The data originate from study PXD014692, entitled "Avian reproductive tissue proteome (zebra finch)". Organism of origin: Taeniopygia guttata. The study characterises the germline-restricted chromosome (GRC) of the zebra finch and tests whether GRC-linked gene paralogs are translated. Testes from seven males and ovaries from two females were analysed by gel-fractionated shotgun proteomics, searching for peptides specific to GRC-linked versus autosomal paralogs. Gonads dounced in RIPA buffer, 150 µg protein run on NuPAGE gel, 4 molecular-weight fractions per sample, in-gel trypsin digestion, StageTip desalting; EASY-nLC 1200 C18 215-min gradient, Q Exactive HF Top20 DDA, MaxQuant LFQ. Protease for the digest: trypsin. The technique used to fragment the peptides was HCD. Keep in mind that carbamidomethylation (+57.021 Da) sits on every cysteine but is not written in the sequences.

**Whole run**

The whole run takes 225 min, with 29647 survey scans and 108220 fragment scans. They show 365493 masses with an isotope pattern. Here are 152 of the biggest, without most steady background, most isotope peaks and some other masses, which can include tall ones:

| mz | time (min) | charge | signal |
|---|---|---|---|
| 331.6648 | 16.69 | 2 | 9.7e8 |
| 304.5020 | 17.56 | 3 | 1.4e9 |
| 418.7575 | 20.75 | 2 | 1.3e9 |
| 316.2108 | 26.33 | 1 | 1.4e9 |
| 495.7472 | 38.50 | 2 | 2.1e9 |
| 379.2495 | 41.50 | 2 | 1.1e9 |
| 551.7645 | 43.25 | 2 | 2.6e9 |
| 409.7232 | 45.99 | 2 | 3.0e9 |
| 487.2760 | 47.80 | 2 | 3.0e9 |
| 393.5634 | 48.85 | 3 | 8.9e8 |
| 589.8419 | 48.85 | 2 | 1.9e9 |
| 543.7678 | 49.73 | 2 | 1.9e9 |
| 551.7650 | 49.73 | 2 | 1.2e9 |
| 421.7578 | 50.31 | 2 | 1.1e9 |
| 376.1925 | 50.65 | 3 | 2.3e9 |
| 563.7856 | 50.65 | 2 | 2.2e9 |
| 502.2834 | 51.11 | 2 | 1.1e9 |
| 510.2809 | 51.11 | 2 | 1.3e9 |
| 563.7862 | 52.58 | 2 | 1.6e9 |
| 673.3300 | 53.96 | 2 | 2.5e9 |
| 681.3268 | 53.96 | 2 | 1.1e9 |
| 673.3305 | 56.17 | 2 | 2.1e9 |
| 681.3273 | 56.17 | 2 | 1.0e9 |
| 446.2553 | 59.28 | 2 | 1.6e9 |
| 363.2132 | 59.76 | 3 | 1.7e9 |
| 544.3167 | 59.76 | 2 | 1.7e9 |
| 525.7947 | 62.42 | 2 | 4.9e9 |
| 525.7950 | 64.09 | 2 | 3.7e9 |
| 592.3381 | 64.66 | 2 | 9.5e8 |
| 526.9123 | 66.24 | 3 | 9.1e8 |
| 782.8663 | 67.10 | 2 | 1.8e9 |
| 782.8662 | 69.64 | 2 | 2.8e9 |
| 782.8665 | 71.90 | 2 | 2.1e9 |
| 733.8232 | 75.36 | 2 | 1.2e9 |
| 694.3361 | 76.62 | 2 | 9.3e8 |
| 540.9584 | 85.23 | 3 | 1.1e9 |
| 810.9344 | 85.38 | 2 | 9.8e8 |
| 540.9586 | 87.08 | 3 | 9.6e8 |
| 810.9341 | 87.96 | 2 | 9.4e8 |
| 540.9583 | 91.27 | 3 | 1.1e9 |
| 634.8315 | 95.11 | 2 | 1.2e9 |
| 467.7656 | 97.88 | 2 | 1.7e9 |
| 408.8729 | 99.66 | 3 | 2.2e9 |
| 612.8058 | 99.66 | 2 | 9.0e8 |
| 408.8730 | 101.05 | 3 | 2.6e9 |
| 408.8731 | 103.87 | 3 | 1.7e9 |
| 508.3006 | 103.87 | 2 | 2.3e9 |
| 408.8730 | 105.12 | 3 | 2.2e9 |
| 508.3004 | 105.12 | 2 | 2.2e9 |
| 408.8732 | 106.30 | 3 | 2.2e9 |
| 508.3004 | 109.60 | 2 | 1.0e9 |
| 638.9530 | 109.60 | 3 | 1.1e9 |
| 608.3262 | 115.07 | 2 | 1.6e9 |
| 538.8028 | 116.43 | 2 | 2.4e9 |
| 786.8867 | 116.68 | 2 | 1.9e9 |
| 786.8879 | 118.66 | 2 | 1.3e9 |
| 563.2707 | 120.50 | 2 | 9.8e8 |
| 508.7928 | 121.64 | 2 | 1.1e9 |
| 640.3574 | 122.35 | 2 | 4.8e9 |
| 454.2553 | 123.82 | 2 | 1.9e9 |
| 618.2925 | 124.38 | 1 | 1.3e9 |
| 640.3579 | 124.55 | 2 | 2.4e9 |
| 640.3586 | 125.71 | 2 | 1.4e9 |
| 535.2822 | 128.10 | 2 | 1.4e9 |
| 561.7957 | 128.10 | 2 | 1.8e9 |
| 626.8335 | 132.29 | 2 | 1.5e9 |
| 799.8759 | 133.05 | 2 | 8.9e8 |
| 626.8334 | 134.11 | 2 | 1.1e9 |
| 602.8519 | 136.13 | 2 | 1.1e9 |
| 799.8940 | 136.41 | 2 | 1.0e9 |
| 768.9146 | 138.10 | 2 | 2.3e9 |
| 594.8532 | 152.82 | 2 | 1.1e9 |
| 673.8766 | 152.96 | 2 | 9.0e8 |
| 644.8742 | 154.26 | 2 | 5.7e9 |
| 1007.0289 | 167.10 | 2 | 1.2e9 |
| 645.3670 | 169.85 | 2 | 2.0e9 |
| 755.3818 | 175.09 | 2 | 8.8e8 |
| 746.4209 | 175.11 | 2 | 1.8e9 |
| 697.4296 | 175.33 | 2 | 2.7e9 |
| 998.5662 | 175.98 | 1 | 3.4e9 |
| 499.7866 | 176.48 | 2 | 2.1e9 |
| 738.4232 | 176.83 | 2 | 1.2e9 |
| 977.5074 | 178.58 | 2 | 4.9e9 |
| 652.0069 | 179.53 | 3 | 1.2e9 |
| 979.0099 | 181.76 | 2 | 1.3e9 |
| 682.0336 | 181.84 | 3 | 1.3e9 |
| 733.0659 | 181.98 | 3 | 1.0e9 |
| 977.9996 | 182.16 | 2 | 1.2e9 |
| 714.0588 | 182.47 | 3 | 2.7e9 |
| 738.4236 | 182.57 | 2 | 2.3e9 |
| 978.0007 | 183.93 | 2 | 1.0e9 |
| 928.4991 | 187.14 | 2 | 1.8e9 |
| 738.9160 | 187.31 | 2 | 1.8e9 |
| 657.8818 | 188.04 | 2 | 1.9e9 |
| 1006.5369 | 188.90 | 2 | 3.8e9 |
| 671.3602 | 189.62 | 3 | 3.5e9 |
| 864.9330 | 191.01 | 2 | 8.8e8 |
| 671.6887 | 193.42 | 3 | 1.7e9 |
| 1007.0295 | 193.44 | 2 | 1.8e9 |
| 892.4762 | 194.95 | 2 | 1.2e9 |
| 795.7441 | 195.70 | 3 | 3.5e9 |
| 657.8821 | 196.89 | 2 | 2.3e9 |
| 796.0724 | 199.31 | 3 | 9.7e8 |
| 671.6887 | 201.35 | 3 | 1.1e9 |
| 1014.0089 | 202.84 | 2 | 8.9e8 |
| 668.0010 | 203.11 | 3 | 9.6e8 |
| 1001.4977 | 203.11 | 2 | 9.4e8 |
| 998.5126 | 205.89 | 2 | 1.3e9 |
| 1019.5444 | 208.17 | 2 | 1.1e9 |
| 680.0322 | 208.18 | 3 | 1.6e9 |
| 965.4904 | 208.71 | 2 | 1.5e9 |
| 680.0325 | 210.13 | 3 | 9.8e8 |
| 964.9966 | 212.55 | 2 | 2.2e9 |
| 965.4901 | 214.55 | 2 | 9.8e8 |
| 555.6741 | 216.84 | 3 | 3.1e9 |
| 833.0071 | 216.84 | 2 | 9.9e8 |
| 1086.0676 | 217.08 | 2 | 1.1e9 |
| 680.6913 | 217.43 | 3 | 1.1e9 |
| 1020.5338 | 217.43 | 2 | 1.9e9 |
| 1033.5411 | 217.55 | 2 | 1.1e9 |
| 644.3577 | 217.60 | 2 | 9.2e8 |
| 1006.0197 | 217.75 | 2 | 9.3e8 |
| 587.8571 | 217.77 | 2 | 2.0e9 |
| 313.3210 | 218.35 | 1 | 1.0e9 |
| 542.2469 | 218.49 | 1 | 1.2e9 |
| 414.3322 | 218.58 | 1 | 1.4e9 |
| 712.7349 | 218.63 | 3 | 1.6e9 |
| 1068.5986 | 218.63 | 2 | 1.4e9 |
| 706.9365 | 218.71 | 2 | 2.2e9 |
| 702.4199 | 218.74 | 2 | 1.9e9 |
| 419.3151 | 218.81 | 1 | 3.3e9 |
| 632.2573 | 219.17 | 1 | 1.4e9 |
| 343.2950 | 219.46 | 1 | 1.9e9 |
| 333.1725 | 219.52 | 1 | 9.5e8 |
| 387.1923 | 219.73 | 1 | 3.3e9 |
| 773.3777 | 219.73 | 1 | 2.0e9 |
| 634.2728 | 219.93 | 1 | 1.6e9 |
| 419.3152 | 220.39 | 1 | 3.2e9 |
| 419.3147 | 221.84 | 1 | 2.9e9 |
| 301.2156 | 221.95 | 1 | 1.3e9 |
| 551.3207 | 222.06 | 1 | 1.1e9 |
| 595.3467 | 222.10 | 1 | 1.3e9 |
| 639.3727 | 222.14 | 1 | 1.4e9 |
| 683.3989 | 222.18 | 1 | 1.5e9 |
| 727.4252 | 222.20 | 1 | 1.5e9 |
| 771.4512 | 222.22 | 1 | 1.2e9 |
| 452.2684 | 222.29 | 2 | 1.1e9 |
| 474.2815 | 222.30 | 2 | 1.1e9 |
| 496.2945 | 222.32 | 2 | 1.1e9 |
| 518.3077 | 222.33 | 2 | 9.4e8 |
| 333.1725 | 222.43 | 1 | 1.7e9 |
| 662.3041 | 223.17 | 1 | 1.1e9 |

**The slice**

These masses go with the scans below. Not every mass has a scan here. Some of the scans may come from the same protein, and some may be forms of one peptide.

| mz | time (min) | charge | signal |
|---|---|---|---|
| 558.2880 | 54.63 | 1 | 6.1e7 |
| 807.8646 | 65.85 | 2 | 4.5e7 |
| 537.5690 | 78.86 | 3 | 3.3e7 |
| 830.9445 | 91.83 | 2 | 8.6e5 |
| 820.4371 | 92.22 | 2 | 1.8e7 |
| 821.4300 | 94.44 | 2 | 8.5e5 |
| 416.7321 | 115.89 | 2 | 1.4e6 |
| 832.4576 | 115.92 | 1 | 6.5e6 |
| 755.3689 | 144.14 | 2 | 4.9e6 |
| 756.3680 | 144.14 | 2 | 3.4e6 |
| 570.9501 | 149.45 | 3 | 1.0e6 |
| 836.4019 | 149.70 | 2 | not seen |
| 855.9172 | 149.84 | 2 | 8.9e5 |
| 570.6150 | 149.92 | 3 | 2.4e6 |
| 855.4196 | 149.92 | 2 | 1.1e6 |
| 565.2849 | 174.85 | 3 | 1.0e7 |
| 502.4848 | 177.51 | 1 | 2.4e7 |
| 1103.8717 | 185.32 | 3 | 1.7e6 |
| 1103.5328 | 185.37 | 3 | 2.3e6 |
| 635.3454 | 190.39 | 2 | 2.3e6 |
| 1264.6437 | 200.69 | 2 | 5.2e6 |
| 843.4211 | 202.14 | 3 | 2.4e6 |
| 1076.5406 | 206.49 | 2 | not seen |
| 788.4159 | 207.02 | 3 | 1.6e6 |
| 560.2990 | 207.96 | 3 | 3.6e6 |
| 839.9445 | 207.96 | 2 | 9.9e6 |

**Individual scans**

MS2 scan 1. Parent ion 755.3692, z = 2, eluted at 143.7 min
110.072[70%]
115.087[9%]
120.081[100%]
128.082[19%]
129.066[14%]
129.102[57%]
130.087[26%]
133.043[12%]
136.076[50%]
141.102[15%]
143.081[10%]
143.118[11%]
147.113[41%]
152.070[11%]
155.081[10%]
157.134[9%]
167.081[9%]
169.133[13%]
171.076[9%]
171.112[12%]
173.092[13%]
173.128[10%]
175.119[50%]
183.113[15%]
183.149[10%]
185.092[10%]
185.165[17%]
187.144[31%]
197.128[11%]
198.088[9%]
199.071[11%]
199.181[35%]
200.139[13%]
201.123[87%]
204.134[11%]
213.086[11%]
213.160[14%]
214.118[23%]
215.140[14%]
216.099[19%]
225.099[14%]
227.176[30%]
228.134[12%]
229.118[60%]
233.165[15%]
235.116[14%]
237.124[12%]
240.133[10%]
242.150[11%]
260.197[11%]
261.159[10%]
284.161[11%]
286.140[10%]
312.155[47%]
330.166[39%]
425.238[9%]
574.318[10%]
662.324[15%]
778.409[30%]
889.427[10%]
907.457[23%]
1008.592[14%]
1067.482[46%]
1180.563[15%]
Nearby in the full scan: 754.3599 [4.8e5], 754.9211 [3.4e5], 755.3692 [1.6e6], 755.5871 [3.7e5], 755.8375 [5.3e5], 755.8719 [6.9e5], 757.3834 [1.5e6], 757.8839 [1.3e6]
Annotation:
  147.113 y1
  260.197 y2
  574.318 y5
  778.409 y7
  907.457 y8
  1067.482 y9
  1180.563 y10
  229.118 b2
  330.166 b3
  129.102 y1-H2O
  130.087 y1-NH3
  312.155 b3-H2O
  425.238 b4-H2O
  201.123 a2
  120.081 Imm-F
  133.043 Imm-C(cam)
Call: DLTLCEGFNEALK
P(correct): 0.99
From: Putative Nur77 downstream protein 2 variant 1 (B5G0X1)

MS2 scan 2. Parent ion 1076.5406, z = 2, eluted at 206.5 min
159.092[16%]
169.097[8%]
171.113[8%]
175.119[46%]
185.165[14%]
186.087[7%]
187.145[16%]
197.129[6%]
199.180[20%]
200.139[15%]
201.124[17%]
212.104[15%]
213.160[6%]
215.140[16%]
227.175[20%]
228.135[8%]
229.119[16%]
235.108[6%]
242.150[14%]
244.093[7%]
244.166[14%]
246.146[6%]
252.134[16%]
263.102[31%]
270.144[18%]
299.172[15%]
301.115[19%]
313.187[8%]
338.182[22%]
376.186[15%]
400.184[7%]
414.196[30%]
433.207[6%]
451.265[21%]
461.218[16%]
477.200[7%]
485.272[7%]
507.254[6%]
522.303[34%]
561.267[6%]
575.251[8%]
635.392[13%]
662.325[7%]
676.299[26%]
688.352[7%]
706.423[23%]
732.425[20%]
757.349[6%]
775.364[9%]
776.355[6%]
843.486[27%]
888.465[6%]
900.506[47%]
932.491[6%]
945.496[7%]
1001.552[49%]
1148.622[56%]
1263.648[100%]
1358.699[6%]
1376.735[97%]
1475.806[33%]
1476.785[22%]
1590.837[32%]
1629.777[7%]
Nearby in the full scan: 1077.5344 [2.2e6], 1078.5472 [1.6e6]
Annotation:
  175.119 y1
  338.182 y2
  451.265 y3
  522.303 y4
  635.392 y5
  706.423 y6
  843.486 y7
  900.506 y8
  1001.552 y9
  1148.622 y10
  1263.648 y11
  1376.735 y12
  1475.806 y13
  1590.837 y14
  888.465 y16(2+)
  263.102 b2
  376.186 b3
  433.207 b4
  561.267 b5
  676.299 b6
  775.364 b7
  1629.777 b15
  757.349 b7-H2O
  235.108 a2
  171.113 int LG
  185.165 int VI-CO
  186.087 int GQ
  201.124 int DL-CO
  213.160 int VI
  229.119 int DL
  244.093 int QD
  299.172 int LGQ
  301.115 int GQD
  400.184 int GQDV
  414.196 int DLGQ
Call: FDLGQDVIDFTGHALALYR picked at isotope +1
P(correct): 0.90
From: Rab GDP dissociation inhibitor (GDI2, A0A674GI13)

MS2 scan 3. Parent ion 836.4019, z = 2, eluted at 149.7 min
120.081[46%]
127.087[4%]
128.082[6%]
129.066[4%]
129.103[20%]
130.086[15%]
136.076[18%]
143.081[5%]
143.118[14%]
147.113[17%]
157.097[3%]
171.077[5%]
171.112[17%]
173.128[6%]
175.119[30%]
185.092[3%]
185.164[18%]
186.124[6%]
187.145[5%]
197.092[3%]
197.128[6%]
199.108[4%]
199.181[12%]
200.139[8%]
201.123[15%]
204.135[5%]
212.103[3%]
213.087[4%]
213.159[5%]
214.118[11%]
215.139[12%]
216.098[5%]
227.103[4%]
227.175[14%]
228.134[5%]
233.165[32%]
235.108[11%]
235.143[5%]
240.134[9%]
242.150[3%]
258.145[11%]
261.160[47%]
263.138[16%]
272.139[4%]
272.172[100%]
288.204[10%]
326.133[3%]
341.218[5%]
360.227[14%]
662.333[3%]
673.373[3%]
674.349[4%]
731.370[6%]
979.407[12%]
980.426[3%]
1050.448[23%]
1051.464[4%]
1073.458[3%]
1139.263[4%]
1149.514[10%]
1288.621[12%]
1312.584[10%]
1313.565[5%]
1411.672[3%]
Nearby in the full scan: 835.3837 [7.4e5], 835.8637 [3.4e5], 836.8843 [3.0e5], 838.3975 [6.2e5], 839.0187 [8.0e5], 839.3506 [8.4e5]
Annotation:
  175.119 y1
  272.172 y2
  979.407 y8
  1050.448 y9
  1149.514 y10
  1312.584 y11
  261.160 b2
  360.227 b3
  233.165 a2
  143.118 int VA-CO
  171.112 int VA
  185.092 int DP-CO
  185.164 int LV-CO
  213.087 int DP
  213.159 int LV
  235.108 int SF
  235.143 int VY-CO
  240.134 int VAS-H2O
  258.145 int VAS
  263.138 int VY
  120.081 Imm-F
  136.076 Imm-Y
Call: FLVYVASFDENDPR
P(correct): 0.99
From: Rab GDP dissociation inhibitor (GDI2, A0A674GI13)

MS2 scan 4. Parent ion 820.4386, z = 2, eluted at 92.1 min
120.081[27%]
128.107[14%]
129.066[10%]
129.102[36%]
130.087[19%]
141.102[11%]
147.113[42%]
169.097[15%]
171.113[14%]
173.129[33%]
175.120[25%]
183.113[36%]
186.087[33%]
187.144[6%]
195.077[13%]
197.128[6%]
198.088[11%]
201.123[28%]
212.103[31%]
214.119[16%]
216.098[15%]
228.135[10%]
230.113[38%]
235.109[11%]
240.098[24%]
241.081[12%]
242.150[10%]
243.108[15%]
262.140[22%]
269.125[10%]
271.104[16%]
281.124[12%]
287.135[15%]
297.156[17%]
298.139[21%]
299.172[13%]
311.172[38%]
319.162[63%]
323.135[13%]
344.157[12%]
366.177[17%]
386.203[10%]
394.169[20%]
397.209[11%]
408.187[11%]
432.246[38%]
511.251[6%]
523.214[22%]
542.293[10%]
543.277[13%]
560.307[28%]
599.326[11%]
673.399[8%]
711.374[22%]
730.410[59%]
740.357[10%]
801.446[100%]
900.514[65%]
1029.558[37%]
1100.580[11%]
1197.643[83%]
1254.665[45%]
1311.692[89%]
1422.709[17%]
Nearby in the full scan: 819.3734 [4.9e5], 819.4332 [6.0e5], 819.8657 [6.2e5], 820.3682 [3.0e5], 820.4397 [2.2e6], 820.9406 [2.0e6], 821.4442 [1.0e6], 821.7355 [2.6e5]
Annotation:
  147.113 y1
  262.140 y2
  319.162 y3
  432.246 y4
  560.307 y5
  730.410 y7
  801.446 y8
  900.514 y9
  1029.558 y10
  1197.643 y12
  599.326 y12(2+)
  1254.665 y13
  1311.692 y14
  201.123 b2
  386.203 b4
  740.357 b8
  129.102 y1-H2O
  130.087 y1-NH3
  542.293 y5-H2O
  543.277 y5-NH3
  1422.709 y15-NH3
  711.374 y15-H2O(2+)
  183.113 b2-H2O
  311.172 b3-H2O
  173.129 a2
  129.066 int AG
  141.102 int PA-CO
  169.097 int PA
  171.113 int VA
  186.087 int QG
  212.103 int GGP
  228.135 int VAG
  230.113 int TQ
  242.150 int LQ
  243.108 int QGG
  269.125 int TQG-H2O
  287.135 int TQG
  298.139 int PAE
  299.172 int GLQ
  344.157 int TQGG
  397.209 int PAEV
Call: VTQGGPAEVAGLQIGDK
P(correct): 0.99
From: Tax1-binding protein 3 (TAX1BP3, A0A674HN13)

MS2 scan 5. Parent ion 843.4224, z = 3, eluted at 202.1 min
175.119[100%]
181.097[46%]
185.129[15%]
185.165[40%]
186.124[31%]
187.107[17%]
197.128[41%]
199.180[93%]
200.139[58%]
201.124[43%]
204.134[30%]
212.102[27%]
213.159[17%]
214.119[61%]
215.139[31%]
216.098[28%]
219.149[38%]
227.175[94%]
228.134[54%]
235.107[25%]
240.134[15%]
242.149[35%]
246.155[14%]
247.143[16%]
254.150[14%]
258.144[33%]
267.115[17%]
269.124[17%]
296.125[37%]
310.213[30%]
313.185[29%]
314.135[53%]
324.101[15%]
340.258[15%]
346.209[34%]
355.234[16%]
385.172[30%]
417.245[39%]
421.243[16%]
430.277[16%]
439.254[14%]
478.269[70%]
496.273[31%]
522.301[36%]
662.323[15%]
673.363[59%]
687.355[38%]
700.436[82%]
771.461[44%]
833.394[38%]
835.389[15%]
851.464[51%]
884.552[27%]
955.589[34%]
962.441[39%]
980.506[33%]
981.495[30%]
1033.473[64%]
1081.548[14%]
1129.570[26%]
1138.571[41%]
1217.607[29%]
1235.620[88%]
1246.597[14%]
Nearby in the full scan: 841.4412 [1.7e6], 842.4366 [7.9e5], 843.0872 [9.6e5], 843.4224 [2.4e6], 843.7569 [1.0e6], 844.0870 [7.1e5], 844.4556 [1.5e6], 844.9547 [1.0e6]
Annotation:
  175.119 y1
  522.301 y4
  851.464 y7
  1081.548 y9
  1138.571 y10
  1235.620 y11
  247.143 b2
  980.506 b9
  1217.607 y11-H2O
  219.149 a2
Call: FVSISDLFAPTDPGTESQ[Deamidated]IFISR
P(correct): 0.85
From: Rab GDP dissociation inhibitor (GDI2, A0A674GI13)

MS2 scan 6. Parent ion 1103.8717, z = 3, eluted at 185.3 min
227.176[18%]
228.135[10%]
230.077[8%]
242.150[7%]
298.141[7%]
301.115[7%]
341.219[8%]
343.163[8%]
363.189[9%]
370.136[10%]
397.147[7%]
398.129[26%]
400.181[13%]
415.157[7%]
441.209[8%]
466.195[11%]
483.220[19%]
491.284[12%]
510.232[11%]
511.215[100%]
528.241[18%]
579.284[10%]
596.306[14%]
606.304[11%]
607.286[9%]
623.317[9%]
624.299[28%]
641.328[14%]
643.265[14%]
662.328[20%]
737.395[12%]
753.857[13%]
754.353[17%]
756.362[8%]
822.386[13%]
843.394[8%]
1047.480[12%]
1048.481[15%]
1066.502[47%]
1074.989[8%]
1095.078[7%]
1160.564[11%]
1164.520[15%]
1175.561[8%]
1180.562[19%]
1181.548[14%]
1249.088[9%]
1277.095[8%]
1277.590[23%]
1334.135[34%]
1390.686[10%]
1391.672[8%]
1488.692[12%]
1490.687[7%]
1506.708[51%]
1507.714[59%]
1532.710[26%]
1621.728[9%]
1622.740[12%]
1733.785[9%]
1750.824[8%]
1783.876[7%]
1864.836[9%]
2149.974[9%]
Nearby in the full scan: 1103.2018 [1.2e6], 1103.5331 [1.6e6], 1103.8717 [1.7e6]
Annotation:
  363.189 y3
  491.284 y4
  606.304 y5
  822.386 y7
  1066.502 y9
  1180.562 y10
  1506.708 y13
  753.857 y13(2+)
  1621.728 y14
  1864.836 y16
  1074.989 y20(2+)
  1277.095 y24(2+)
  301.115 b3
  415.157 b4
  528.241 b5
  641.328 b6
  1048.481 y9-H2O
  1488.692 y13-H2O
  397.147 b4-H2O
  398.129 b4-NH3
  510.232 b5-H2O
  511.215 b5-NH3
  623.317 b6-H2O
  624.299 b6-NH3
  737.395 b7-NH3
  1783.876 b18-NH3
  227.176 int LI
  228.135 int NL
  230.077 int DN
  341.219 int NLI
  343.163 int DNL
  400.181 int GDNL
  441.209 int PTQN
  754.353 y13(2+) iso1
  1277.590 y24(2+) iso1
  1507.714 y13 iso1
  1622.740 y14 iso1
Call: QGDNLILGFSIGGGIDQDPTQNPFSEDKTDK picked at isotope +3
P(correct): 0.95
From: Tax1-binding protein 3 (TAX1BP3, A0A674HN13)

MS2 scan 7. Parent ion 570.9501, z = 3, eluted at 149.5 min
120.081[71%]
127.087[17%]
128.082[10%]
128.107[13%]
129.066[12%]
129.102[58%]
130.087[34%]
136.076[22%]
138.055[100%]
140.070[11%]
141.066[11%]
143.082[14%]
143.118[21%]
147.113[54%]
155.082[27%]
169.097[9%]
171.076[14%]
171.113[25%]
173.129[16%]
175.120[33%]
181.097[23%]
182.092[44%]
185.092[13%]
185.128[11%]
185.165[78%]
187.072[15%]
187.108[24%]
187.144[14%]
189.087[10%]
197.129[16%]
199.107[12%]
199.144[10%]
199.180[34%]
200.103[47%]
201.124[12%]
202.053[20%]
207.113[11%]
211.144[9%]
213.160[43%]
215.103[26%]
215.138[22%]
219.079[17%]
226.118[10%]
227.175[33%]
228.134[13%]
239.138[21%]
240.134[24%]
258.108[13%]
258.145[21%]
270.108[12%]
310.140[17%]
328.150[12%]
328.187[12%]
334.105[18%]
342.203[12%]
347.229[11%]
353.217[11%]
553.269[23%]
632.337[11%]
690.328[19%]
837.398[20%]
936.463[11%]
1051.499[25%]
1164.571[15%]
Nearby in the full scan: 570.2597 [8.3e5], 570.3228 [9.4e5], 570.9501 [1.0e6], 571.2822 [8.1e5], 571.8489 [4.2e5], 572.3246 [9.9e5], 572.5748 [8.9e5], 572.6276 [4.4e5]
Annotation:
  175.120 y1
  553.269 y4
  690.328 y5
  837.398 y6
  936.463 y7
  1051.499 y8
  1164.571 y9
  219.079 b2
  334.105 b3
  155.082 b2-CH4SO
  270.108 b3-CH4SO
  120.081 Imm-F
  136.076 Imm-Y
Call: AM[Oxidation]DVIIDVFHQYSR picked at isotope +1
P(correct): 0.99
From: S100 calcium binding protein A12 (A0A674G7Z6)

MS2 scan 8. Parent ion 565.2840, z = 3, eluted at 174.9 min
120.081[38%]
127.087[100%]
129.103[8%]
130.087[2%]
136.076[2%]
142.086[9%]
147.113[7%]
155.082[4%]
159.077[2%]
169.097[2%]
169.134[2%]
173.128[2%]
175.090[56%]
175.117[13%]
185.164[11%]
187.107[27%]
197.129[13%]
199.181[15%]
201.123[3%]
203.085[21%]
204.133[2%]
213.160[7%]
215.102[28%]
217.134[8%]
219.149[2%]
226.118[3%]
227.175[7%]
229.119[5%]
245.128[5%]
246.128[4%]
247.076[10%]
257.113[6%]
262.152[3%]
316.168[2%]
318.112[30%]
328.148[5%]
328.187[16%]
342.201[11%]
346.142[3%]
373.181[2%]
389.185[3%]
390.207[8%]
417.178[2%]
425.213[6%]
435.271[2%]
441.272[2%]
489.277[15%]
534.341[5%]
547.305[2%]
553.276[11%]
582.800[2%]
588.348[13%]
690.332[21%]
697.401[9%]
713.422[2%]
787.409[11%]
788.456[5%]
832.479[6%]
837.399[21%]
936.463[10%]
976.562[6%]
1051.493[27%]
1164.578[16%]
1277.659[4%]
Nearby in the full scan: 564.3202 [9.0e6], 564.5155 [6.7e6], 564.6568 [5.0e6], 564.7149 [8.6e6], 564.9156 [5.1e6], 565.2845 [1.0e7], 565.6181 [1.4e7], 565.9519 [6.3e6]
Annotation:
  175.117 y1
  262.152 y2
  425.213 y3
  553.276 y4
  690.332 y5
  837.399 y6
  936.463 y7
  1051.493 y8
  1164.578 y9
  582.800 y9(2+)
  1277.659 y10
  203.085 b2
  318.112 b3
  417.178 b4
  245.128 y2-NH3
  175.090 a2
  389.185 a4
  185.164 int VI-CO
  187.107 int DV-CO
  199.181 int II-CO
  201.123 int ID-CO
  213.160 int VI
  215.102 int DV
  227.175 int II
  229.119 int ID
  247.076 int MD
  328.187 int DVI
  342.201 int IID
  346.142 int MDV
  441.272 int DVII
  120.081 Imm-F
  136.076 Imm-Y
Call: AMDVIIDVFHQYSR
P(correct): 0.99
From: S100 calcium binding protein A12 (A0A674G7Z6)

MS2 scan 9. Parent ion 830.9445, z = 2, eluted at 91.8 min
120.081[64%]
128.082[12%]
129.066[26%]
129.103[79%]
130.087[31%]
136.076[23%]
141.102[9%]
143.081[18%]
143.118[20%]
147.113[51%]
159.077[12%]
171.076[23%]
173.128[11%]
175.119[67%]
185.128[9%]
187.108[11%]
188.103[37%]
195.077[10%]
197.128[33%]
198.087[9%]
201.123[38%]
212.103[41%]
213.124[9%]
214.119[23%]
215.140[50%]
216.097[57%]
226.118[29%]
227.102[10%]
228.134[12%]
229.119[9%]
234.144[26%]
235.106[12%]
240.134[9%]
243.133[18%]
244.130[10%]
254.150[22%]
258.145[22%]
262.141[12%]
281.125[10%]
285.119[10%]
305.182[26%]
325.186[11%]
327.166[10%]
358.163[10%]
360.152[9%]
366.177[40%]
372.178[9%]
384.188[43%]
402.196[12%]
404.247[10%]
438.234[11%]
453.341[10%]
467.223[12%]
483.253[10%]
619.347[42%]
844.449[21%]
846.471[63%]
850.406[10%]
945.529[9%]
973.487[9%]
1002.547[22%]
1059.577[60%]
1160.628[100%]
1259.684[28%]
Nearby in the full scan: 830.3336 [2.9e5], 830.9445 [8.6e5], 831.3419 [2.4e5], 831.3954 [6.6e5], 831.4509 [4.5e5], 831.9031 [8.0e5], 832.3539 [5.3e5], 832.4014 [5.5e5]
Annotation:
  147.113 y1
  234.144 y2
  305.182 y3
  404.247 y4
  619.347 y7
  846.471 y10
  945.529 y11
  1002.547 y12
  1059.577 y13
  1160.628 y14
  1259.684 y15
  244.130 b3
  402.196 b5
  129.103 y1-H2O
  130.087 y1-NH3
  226.118 b3-H2O
  384.188 b5-H2O
  483.253 b6-H2O
  198.087 int TGG-H2O
  214.119 int GGV
  216.097 int TGG
  228.134 int VGA
  240.134 int VSA-H2O
  258.145 int VSA
Call: GSVSAVTGGVGAVGSAVASK
P(correct): 0.99
From: Transmembrane protein 263-like (LOC115495502, H0ZKF5)

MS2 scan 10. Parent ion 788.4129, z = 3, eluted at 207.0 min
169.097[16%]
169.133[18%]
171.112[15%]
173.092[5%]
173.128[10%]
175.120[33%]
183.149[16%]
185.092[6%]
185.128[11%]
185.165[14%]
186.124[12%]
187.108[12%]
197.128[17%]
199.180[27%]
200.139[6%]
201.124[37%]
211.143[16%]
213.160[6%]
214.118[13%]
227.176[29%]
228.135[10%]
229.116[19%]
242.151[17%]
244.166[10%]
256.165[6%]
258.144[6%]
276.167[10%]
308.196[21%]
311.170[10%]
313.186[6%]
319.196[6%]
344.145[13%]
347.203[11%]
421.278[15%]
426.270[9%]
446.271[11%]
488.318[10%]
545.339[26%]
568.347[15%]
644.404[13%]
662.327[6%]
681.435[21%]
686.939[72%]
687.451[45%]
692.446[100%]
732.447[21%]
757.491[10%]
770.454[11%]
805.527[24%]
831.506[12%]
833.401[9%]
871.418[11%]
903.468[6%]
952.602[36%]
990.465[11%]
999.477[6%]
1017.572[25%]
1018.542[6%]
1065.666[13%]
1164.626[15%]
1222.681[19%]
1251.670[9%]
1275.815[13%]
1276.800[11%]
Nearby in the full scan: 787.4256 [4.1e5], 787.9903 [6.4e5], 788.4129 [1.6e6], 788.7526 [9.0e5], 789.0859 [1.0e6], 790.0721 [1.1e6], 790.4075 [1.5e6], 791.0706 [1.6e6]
Annotation:
  175.120 y1
  276.167 y2
  488.318 y4
  732.447 y6
  831.506 y7
  1017.572 y9
  1164.626 y10
  1251.670 y11
  229.116 b2
  344.145 b3
  871.418 b8
  999.477 b9
  201.124 a2
  313.186 int AQL
Call: DLDVNKDAQLSFGEVMLLVTR
P(correct): 0.99
From: S100 calcium binding protein A12 (A0A674G7Z6)

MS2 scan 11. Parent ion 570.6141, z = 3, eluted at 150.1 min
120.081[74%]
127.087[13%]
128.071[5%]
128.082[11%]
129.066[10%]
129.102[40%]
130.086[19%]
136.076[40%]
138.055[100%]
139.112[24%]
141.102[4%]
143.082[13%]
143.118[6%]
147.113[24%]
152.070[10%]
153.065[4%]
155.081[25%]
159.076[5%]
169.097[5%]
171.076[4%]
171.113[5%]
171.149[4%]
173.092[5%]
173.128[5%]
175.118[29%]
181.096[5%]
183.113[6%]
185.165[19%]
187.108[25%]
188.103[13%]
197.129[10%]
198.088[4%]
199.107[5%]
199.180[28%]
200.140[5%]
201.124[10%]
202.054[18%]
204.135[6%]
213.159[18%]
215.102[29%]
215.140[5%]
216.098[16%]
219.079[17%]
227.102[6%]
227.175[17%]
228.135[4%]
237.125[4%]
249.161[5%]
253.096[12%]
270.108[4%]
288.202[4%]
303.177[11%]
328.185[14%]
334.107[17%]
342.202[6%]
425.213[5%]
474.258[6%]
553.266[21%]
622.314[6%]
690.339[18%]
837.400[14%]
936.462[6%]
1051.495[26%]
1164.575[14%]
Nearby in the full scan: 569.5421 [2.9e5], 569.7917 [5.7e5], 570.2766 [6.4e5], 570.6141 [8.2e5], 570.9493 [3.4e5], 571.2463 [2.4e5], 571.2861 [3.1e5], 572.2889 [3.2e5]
Relative to scan 8, this peptide measures about 15.99 Da heavier. Recurring here: scan 8's y1, y3, y4, y5, y6, y7, y8 and y9. Shifted by that mass: that scan's b2 to 219.079, b3 to 334.107.
Annotation:
  175.118 y1
  425.213 y3
  553.266 y4
  690.339 y5
  837.400 y6
  936.462 y7
  1051.495 y8
  1164.575 y9
  219.079 b2
  334.107 b3
  155.081 b2-CH4SO
  270.108 b3-CH4SO
  328.185 int DVI
  342.202 int IID
  120.081 Imm-F
  136.076 Imm-Y
Call: AM[Oxidation]DVIIDVFHQYSR
P(correct): 0.99
From: S100 calcium binding protein A12 (A0A674G7Z6)

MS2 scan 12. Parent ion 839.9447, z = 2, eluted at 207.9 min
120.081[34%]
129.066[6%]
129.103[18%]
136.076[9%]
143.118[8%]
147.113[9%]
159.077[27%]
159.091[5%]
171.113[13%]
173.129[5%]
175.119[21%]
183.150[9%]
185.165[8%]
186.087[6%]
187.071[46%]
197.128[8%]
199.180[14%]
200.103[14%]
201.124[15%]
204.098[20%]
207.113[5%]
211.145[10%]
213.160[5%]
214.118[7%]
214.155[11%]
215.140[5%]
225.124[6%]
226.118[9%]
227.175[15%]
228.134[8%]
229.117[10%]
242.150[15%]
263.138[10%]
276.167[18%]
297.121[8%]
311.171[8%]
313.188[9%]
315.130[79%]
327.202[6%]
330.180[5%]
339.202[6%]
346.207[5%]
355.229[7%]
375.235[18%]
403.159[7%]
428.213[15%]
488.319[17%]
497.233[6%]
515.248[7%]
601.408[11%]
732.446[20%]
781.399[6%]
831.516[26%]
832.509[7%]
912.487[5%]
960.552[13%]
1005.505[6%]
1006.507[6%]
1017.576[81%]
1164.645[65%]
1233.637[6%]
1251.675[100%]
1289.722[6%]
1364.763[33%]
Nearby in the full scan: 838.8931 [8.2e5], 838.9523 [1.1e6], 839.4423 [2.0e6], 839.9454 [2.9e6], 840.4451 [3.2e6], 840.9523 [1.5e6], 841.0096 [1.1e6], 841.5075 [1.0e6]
Compared with scan 10, the neutral mass is about 684.34 Da lighter. Recurring here: scan 10's y1, y2, y4, y6, y7, y9, y10 and y11. Shifted by that mass: scan 10's b8 to 187.071 (b2 here), b9 to 315.130 (b3 here).
Annotation:
  175.119 y1
  276.167 y2
  375.235 y3
  488.319 y4
  601.408 y5
  732.446 y6
  831.516 y7
  960.552 y8
  1017.576 y9
  1164.645 y10
  1251.675 y11
  1364.763 y12
  187.071 b2
  315.130 b3
  428.213 b4
  515.248 b5
  297.121 b3-H2O
  497.233 b5-H2O
  159.077 a2
  173.129 int LS-CO
  185.165 int LV-CO
  199.180 int LL-CO
  200.103 int AQ
  201.124 int LS
  213.160 int LV
  214.155 int QL-CO
  227.175 int LL
  229.117 int EV
  242.150 int QL
  313.188 int AQL
  120.081 Imm-F
Call: DAQLSFGEVMLLVTR
P(correct): 0.99
From: S100 calcium binding protein A12 (A0A674G7Z6)

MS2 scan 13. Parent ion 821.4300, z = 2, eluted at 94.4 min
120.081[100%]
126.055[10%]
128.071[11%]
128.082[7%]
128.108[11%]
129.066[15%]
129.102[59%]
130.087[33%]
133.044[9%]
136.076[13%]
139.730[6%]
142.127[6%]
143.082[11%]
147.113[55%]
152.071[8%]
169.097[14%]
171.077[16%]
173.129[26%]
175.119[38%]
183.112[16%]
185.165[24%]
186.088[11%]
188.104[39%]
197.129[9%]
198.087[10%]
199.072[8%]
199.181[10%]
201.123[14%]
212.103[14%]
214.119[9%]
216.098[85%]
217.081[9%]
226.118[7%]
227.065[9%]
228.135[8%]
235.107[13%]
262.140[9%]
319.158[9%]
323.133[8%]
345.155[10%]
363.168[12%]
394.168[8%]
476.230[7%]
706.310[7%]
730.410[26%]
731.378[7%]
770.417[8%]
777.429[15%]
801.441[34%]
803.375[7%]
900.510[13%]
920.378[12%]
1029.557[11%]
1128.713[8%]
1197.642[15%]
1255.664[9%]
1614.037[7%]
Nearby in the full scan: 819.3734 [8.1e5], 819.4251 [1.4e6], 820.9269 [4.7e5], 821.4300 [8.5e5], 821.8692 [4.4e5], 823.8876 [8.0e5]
Annotation:
  147.113 y1
  262.140 y2
  319.158 y3
  730.410 y7
  801.441 y8
  900.510 y9
  1029.557 y10
  1197.642 y12
  201.123 b2
  129.102 y1-H2O
  130.087 y1-NH3
  183.112 b2-H2O
  173.129 a2
  212.103 int GGP
  226.118 int GPA
  228.135 int VAG
Call: VTQ[Deamidated]GGPAEVAGLQIGDK picked at isotope +1
P(correct): 0.85
From: Tax1-binding protein 3 (TAX1BP3, A0A674HN13)

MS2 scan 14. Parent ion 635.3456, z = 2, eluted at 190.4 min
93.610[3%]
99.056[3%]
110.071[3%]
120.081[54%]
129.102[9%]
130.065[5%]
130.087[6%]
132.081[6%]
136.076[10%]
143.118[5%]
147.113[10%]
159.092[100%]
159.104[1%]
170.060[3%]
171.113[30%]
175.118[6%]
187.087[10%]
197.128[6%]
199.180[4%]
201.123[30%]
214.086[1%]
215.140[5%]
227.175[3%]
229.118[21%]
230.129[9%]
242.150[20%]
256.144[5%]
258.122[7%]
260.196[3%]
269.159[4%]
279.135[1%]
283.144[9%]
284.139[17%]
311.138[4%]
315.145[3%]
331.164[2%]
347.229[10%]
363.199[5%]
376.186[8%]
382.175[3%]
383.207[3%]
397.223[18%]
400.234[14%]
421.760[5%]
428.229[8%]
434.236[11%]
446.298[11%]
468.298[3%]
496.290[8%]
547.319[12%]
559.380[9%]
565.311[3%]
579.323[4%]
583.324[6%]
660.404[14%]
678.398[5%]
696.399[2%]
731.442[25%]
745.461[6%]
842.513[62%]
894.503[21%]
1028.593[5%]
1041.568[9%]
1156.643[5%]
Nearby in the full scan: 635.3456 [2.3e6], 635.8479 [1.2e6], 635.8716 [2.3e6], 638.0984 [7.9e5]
Annotation:
  175.118 y1
  363.199 y3
  434.236 y4
  547.319 y5
  660.404 y6
  731.442 y7
  894.503 y8
  1041.568 y9
  229.118 b2
  376.186 b3
  201.123 a2
  382.175 int FYA
  120.081 Imm-F
  136.076 Imm-Y
Call: DLFYALLASTR
P(correct): 0.99
From: Polyamine oxidase (PAOX, H0Z352)
Probably mixed in: LGAWPWIVSLK [z=2] - y1 147.113, b2 171.113, b3 242.150, y2 260.196, y3 347.229, b4 428.229, y4 446.298, y5 559.380, y6 745.461, y7 842.513, y8 1028.593, y10 1156.643

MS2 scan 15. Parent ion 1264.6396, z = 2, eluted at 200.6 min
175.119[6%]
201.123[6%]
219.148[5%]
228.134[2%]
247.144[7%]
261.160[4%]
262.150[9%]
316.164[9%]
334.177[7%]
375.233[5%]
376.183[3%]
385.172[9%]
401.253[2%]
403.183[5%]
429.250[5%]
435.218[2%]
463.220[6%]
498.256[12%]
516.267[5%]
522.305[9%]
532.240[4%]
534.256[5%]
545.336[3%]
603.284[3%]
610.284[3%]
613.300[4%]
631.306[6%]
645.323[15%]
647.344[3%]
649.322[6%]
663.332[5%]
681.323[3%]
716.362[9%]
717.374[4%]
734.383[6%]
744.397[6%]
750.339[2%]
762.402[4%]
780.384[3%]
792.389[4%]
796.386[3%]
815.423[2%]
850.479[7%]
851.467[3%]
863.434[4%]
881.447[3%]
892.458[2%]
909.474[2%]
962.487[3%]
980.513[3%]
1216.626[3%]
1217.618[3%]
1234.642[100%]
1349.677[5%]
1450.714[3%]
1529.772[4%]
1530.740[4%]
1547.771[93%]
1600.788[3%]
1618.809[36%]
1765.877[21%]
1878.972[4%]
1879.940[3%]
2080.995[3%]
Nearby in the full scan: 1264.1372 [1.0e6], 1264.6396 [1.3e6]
Annotation:
  175.119 y1
  262.150 y2
  375.233 y3
  522.305 y4
  850.479 y7
  1234.642 y11
  1349.677 y12
  1450.714 y13
  1547.771 y14
  1618.809 y15
  1765.877 y16
  1878.972 y17
  2080.995 y19
  247.144 b2
  334.177 b3
  649.322 b6
  762.402 b7
  909.474 b8
  980.513 b9
  1216.626 y11-H2O
  1217.618 y11-NH3
  1529.772 y14-H2O
  1600.788 y15-H2O
  316.164 b3-H2O
  429.250 b4-H2O
  631.306 b6-H2O
  744.397 b7-H2O
  962.487 b9-H2O
  1530.740 b15-H2O
  219.148 a2
  201.123 int SI
  261.160 int LF
  385.172 int APTD
  403.183 int SISD
  463.220 int SDLF
Call: FVSISDLFAPTDPGTESQIFISR picked at isotope +1
P(correct): 0.99
From: Rab GDP dissociation inhibitor (GDI2, A0A674GI13)

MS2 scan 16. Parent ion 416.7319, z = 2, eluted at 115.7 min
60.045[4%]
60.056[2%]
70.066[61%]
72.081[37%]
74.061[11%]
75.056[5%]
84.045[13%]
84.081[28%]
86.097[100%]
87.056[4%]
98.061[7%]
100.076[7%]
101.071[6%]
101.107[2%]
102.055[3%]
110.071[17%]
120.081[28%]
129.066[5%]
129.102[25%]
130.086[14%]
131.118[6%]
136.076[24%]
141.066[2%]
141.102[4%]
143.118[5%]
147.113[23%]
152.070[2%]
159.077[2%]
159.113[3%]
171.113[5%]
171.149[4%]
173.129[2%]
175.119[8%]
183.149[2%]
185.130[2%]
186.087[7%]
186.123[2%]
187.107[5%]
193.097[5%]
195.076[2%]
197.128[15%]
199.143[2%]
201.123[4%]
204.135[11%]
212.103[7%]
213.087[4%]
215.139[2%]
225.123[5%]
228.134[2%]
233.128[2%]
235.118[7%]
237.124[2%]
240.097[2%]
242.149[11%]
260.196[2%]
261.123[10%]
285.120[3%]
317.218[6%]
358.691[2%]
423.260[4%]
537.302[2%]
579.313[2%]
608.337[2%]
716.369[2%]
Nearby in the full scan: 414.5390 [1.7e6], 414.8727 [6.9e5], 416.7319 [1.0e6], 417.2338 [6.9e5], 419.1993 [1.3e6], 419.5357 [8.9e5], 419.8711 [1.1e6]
Annotation:
  147.113 y1
  260.196 y2
  423.260 y3
  537.302 y4
  608.337 y5
  225.123 b2
  129.102 y1-H2O
  130.086 y1-NH3
  84.045 a1
  197.128 a2
  84.081 Imm-K-NH3
  86.097 Imm-L/I
  87.056 Imm-N
  101.071 Imm-Q
  101.107 Imm-K
  136.076 Imm-Y
Call: [Gln->pyro-Glu]-QLANYLK
P(correct): 0.98
From: S100 calcium binding protein A12 (A0A674G7Z6)

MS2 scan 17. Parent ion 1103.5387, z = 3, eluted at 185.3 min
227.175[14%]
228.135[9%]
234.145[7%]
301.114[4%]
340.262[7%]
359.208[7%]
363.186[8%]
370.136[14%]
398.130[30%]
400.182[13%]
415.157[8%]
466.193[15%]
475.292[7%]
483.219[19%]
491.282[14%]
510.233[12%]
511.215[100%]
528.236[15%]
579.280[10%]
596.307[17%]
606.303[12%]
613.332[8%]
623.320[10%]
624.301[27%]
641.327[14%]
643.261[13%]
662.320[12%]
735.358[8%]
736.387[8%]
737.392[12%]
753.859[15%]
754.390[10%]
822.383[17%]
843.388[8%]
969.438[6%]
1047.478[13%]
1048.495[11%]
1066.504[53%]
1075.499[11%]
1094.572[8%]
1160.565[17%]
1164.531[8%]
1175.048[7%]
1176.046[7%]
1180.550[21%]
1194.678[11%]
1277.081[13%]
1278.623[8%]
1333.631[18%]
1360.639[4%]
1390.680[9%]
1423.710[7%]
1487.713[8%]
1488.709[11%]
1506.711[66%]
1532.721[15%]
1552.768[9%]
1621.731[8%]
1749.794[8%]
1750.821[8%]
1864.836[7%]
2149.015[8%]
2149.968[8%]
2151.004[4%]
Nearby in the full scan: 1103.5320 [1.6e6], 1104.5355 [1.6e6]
Annotation:
  363.186 y3
  491.282 y4
  606.303 y5
  735.358 y6
  822.383 y7
  1066.504 y9
  1180.550 y10
  1506.711 y13
  753.859 y13(2+)
  1621.731 y14
  1749.794 y15
  1864.836 y16
  1175.048 y22(2+)
  1277.081 y24(2+)
  1333.631 y25(2+)
  301.114 b3
  415.157 b4
  528.236 b5
  641.327 b6
  1048.495 y9-H2O
  1488.709 y13-H2O
  398.130 b4-NH3
  510.233 b5-H2O
  511.215 b5-NH3
  623.320 b6-H2O
  624.301 b6-NH3
  737.392 b7-NH3
  613.332 a6
  227.175 int LI
  228.135 int NL
  400.182 int GDNL
Call: QGDNLILGFSIGGGIDQDPTQNPFSEDKTDK picked at isotope +2
P(correct): 0.99
From: Tax1-binding protein 3 (TAX1BP3, A0A674HN13)

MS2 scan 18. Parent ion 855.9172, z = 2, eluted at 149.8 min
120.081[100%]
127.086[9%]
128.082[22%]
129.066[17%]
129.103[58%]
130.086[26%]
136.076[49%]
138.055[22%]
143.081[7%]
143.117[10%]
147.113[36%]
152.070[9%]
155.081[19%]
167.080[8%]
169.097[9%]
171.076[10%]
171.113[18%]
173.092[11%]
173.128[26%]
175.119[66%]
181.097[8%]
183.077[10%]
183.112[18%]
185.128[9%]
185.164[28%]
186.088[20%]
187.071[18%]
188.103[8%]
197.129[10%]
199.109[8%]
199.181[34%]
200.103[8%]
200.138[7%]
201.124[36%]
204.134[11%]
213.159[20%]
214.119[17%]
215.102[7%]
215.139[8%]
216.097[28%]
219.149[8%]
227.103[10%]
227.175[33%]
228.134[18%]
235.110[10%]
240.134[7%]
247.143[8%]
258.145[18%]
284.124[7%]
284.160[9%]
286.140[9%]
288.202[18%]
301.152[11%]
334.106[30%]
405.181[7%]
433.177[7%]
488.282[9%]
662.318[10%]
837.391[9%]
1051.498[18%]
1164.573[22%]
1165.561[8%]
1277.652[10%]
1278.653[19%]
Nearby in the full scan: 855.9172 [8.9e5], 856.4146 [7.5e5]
Annotation:
  175.119 y1
  837.391 y6
  1051.498 y8
  1164.573 y9
  1277.652 y10
  334.106 b3
  433.177 b4
  155.081 b2-CH4SO
  405.181 a4
  120.081 Imm-F
  136.076 Imm-Y
  1278.653 y10 iso1
Call: AM[Oxidation]DVIIDVFHQYSR picked at isotope +1
P(correct): 0.45
From: S100 calcium binding protein A12 (A0A674G7Z6), if the peptide is right

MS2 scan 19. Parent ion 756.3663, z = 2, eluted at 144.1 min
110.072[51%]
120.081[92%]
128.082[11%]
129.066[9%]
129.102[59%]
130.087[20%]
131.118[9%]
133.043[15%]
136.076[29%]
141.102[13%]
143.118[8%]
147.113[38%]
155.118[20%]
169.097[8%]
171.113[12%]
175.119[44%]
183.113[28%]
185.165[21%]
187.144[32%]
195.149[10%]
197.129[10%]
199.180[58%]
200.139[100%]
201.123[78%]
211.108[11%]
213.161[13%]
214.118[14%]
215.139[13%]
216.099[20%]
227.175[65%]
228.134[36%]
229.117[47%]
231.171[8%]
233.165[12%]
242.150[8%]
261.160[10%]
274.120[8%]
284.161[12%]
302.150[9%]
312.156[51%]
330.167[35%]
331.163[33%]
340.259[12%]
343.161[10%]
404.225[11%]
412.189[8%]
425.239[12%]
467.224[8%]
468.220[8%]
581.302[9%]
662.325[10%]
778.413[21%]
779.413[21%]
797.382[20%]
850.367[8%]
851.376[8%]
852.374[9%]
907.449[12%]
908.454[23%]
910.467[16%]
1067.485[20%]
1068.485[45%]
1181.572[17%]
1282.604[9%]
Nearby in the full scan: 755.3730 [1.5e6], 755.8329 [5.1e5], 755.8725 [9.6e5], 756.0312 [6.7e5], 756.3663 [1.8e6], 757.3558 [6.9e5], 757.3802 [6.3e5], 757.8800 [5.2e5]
Annotation:
  147.113 y1
  778.413 y7
  907.449 y8
  1067.485 y9
  229.117 b2
  330.167 b3
  129.102 y1-H2O
  130.087 y1-NH3
  211.108 b2-H2O
  312.156 b3-H2O
  425.239 b4-H2O
  201.123 a2
  120.081 Imm-F
  133.043 Imm-C(cam)
  779.413 y7 iso1
  908.454 y8 iso1
  1068.485 y9 iso1
Call: DLTLCEGFNEALK picked at isotope +2
P(correct): 0.98
From: Putative Nur77 downstream protein 2 variant 1 (B5G0X1)

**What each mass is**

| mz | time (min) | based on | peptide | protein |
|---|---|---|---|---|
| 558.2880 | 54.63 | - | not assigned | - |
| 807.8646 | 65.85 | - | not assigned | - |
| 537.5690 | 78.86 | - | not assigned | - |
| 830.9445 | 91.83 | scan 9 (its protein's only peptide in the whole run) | GSVSAVTGGVGAVGSAVASK | Transmembrane protein 263-like (H0ZKF5) (rests on one peptide) |
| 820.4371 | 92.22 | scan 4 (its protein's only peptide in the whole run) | VTQGGPAEVAGLQIGDK | TAX1BP3 (rests on one peptide) |
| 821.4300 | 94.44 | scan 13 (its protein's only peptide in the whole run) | VTQ[Deamidated]GGPAEVAGLQIGDK picked at isotope +1 | TAX1BP3 (rests on one peptide) |
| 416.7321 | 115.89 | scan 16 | [Gln->pyro-Glu]-QLANYLK | S100 calcium binding protein A12 (A0A674G7Z6) |
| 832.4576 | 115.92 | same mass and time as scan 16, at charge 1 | [Gln->pyro-Glu]-QLANYLK | S100 calcium binding protein A12 (A0A674G7Z6) |
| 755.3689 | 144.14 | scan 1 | DLTLCEGFNEALK | Putative Nur77 downstream protein 2 variant 1 (B5G0X1) |
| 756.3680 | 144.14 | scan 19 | DLTLCEGFNEALK picked at isotope +2 | Putative Nur77 downstream protein 2 variant 1 (B5G0X1) |
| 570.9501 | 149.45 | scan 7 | AM[Oxidation]DVIIDVFHQYSR picked at isotope +1 | S100 calcium binding protein A12 (A0A674G7Z6) |
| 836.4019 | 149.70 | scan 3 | FLVYVASFDENDPR | GDI2 |
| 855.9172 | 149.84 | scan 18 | AM[Oxidation]DVIIDVFHQYSR picked at isotope +1 (only a guess) | S100 calcium binding protein A12 (A0A674G7Z6), if the peptide is right |
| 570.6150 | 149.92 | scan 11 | AM[Oxidation]DVIIDVFHQYSR | S100 calcium binding protein A12 (A0A674G7Z6) |
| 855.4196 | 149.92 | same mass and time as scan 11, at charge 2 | AM[Oxidation]DVIIDVFHQYSR | S100 calcium binding protein A12 (A0A674G7Z6) |
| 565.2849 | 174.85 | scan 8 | AMDVIIDVFHQYSR | S100 calcium binding protein A12 (A0A674G7Z6) |
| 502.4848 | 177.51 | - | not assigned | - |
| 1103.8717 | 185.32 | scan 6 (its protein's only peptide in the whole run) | QGDNLILGFSIGGGIDQDPTQNPFSEDKTDK picked at isotope +3 | TAX1BP3 (rests on one peptide) |
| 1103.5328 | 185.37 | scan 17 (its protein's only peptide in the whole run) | QGDNLILGFSIGGGIDQDPTQNPFSEDKTDK picked at isotope +2 | TAX1BP3 (rests on one peptide) |
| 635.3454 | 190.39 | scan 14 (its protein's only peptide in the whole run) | DLFYALLASTR | PAOX (rests on one peptide) |
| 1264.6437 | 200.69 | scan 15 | FVSISDLFAPTDPGTESQIFISR picked at isotope +1 | GDI2 |
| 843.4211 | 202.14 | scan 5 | FVSISDLFAPTDPGTESQ[Deamidated]IFISR | GDI2 |
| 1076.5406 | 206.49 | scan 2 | FDLGQDVIDFTGHALALYR picked at isotope +1 | GDI2 |
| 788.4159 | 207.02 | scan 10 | DLDVNKDAQLSFGEVMLLVTR | S100 calcium binding protein A12 (A0A674G7Z6) |
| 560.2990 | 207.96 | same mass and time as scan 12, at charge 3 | DAQLSFGEVMLLVTR | S100 calcium binding protein A12 (A0A674G7Z6) |
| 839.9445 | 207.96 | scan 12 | DAQLSFGEVMLLVTR | S100 calcium binding protein A12 (A0A674G7Z6) |

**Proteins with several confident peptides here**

- Scans 2, 3, 5 and 15: 3 peptides of Rab GDP dissociation inhibitor (GDI2, A0A674GI13). These scans cover residues 143-156, 175-193 and 380-402 of its 466 residues.
- Scans 4, 6, 13 and 17: 2 peptides of Tax1-binding protein 3 (TAX1BP3, A0A674HN13). These scans cover residues 38-68 and 75-91 of its 139 residues.
- Scans 7, 8, 10, 11, 12 and 16: 4 peptides of S100 calcium binding protein A12 (A0A674G7Z6). These scans cover residues 16-29, 49-55 and 69-89 of its 114 residues. Scan 18 may belong here too.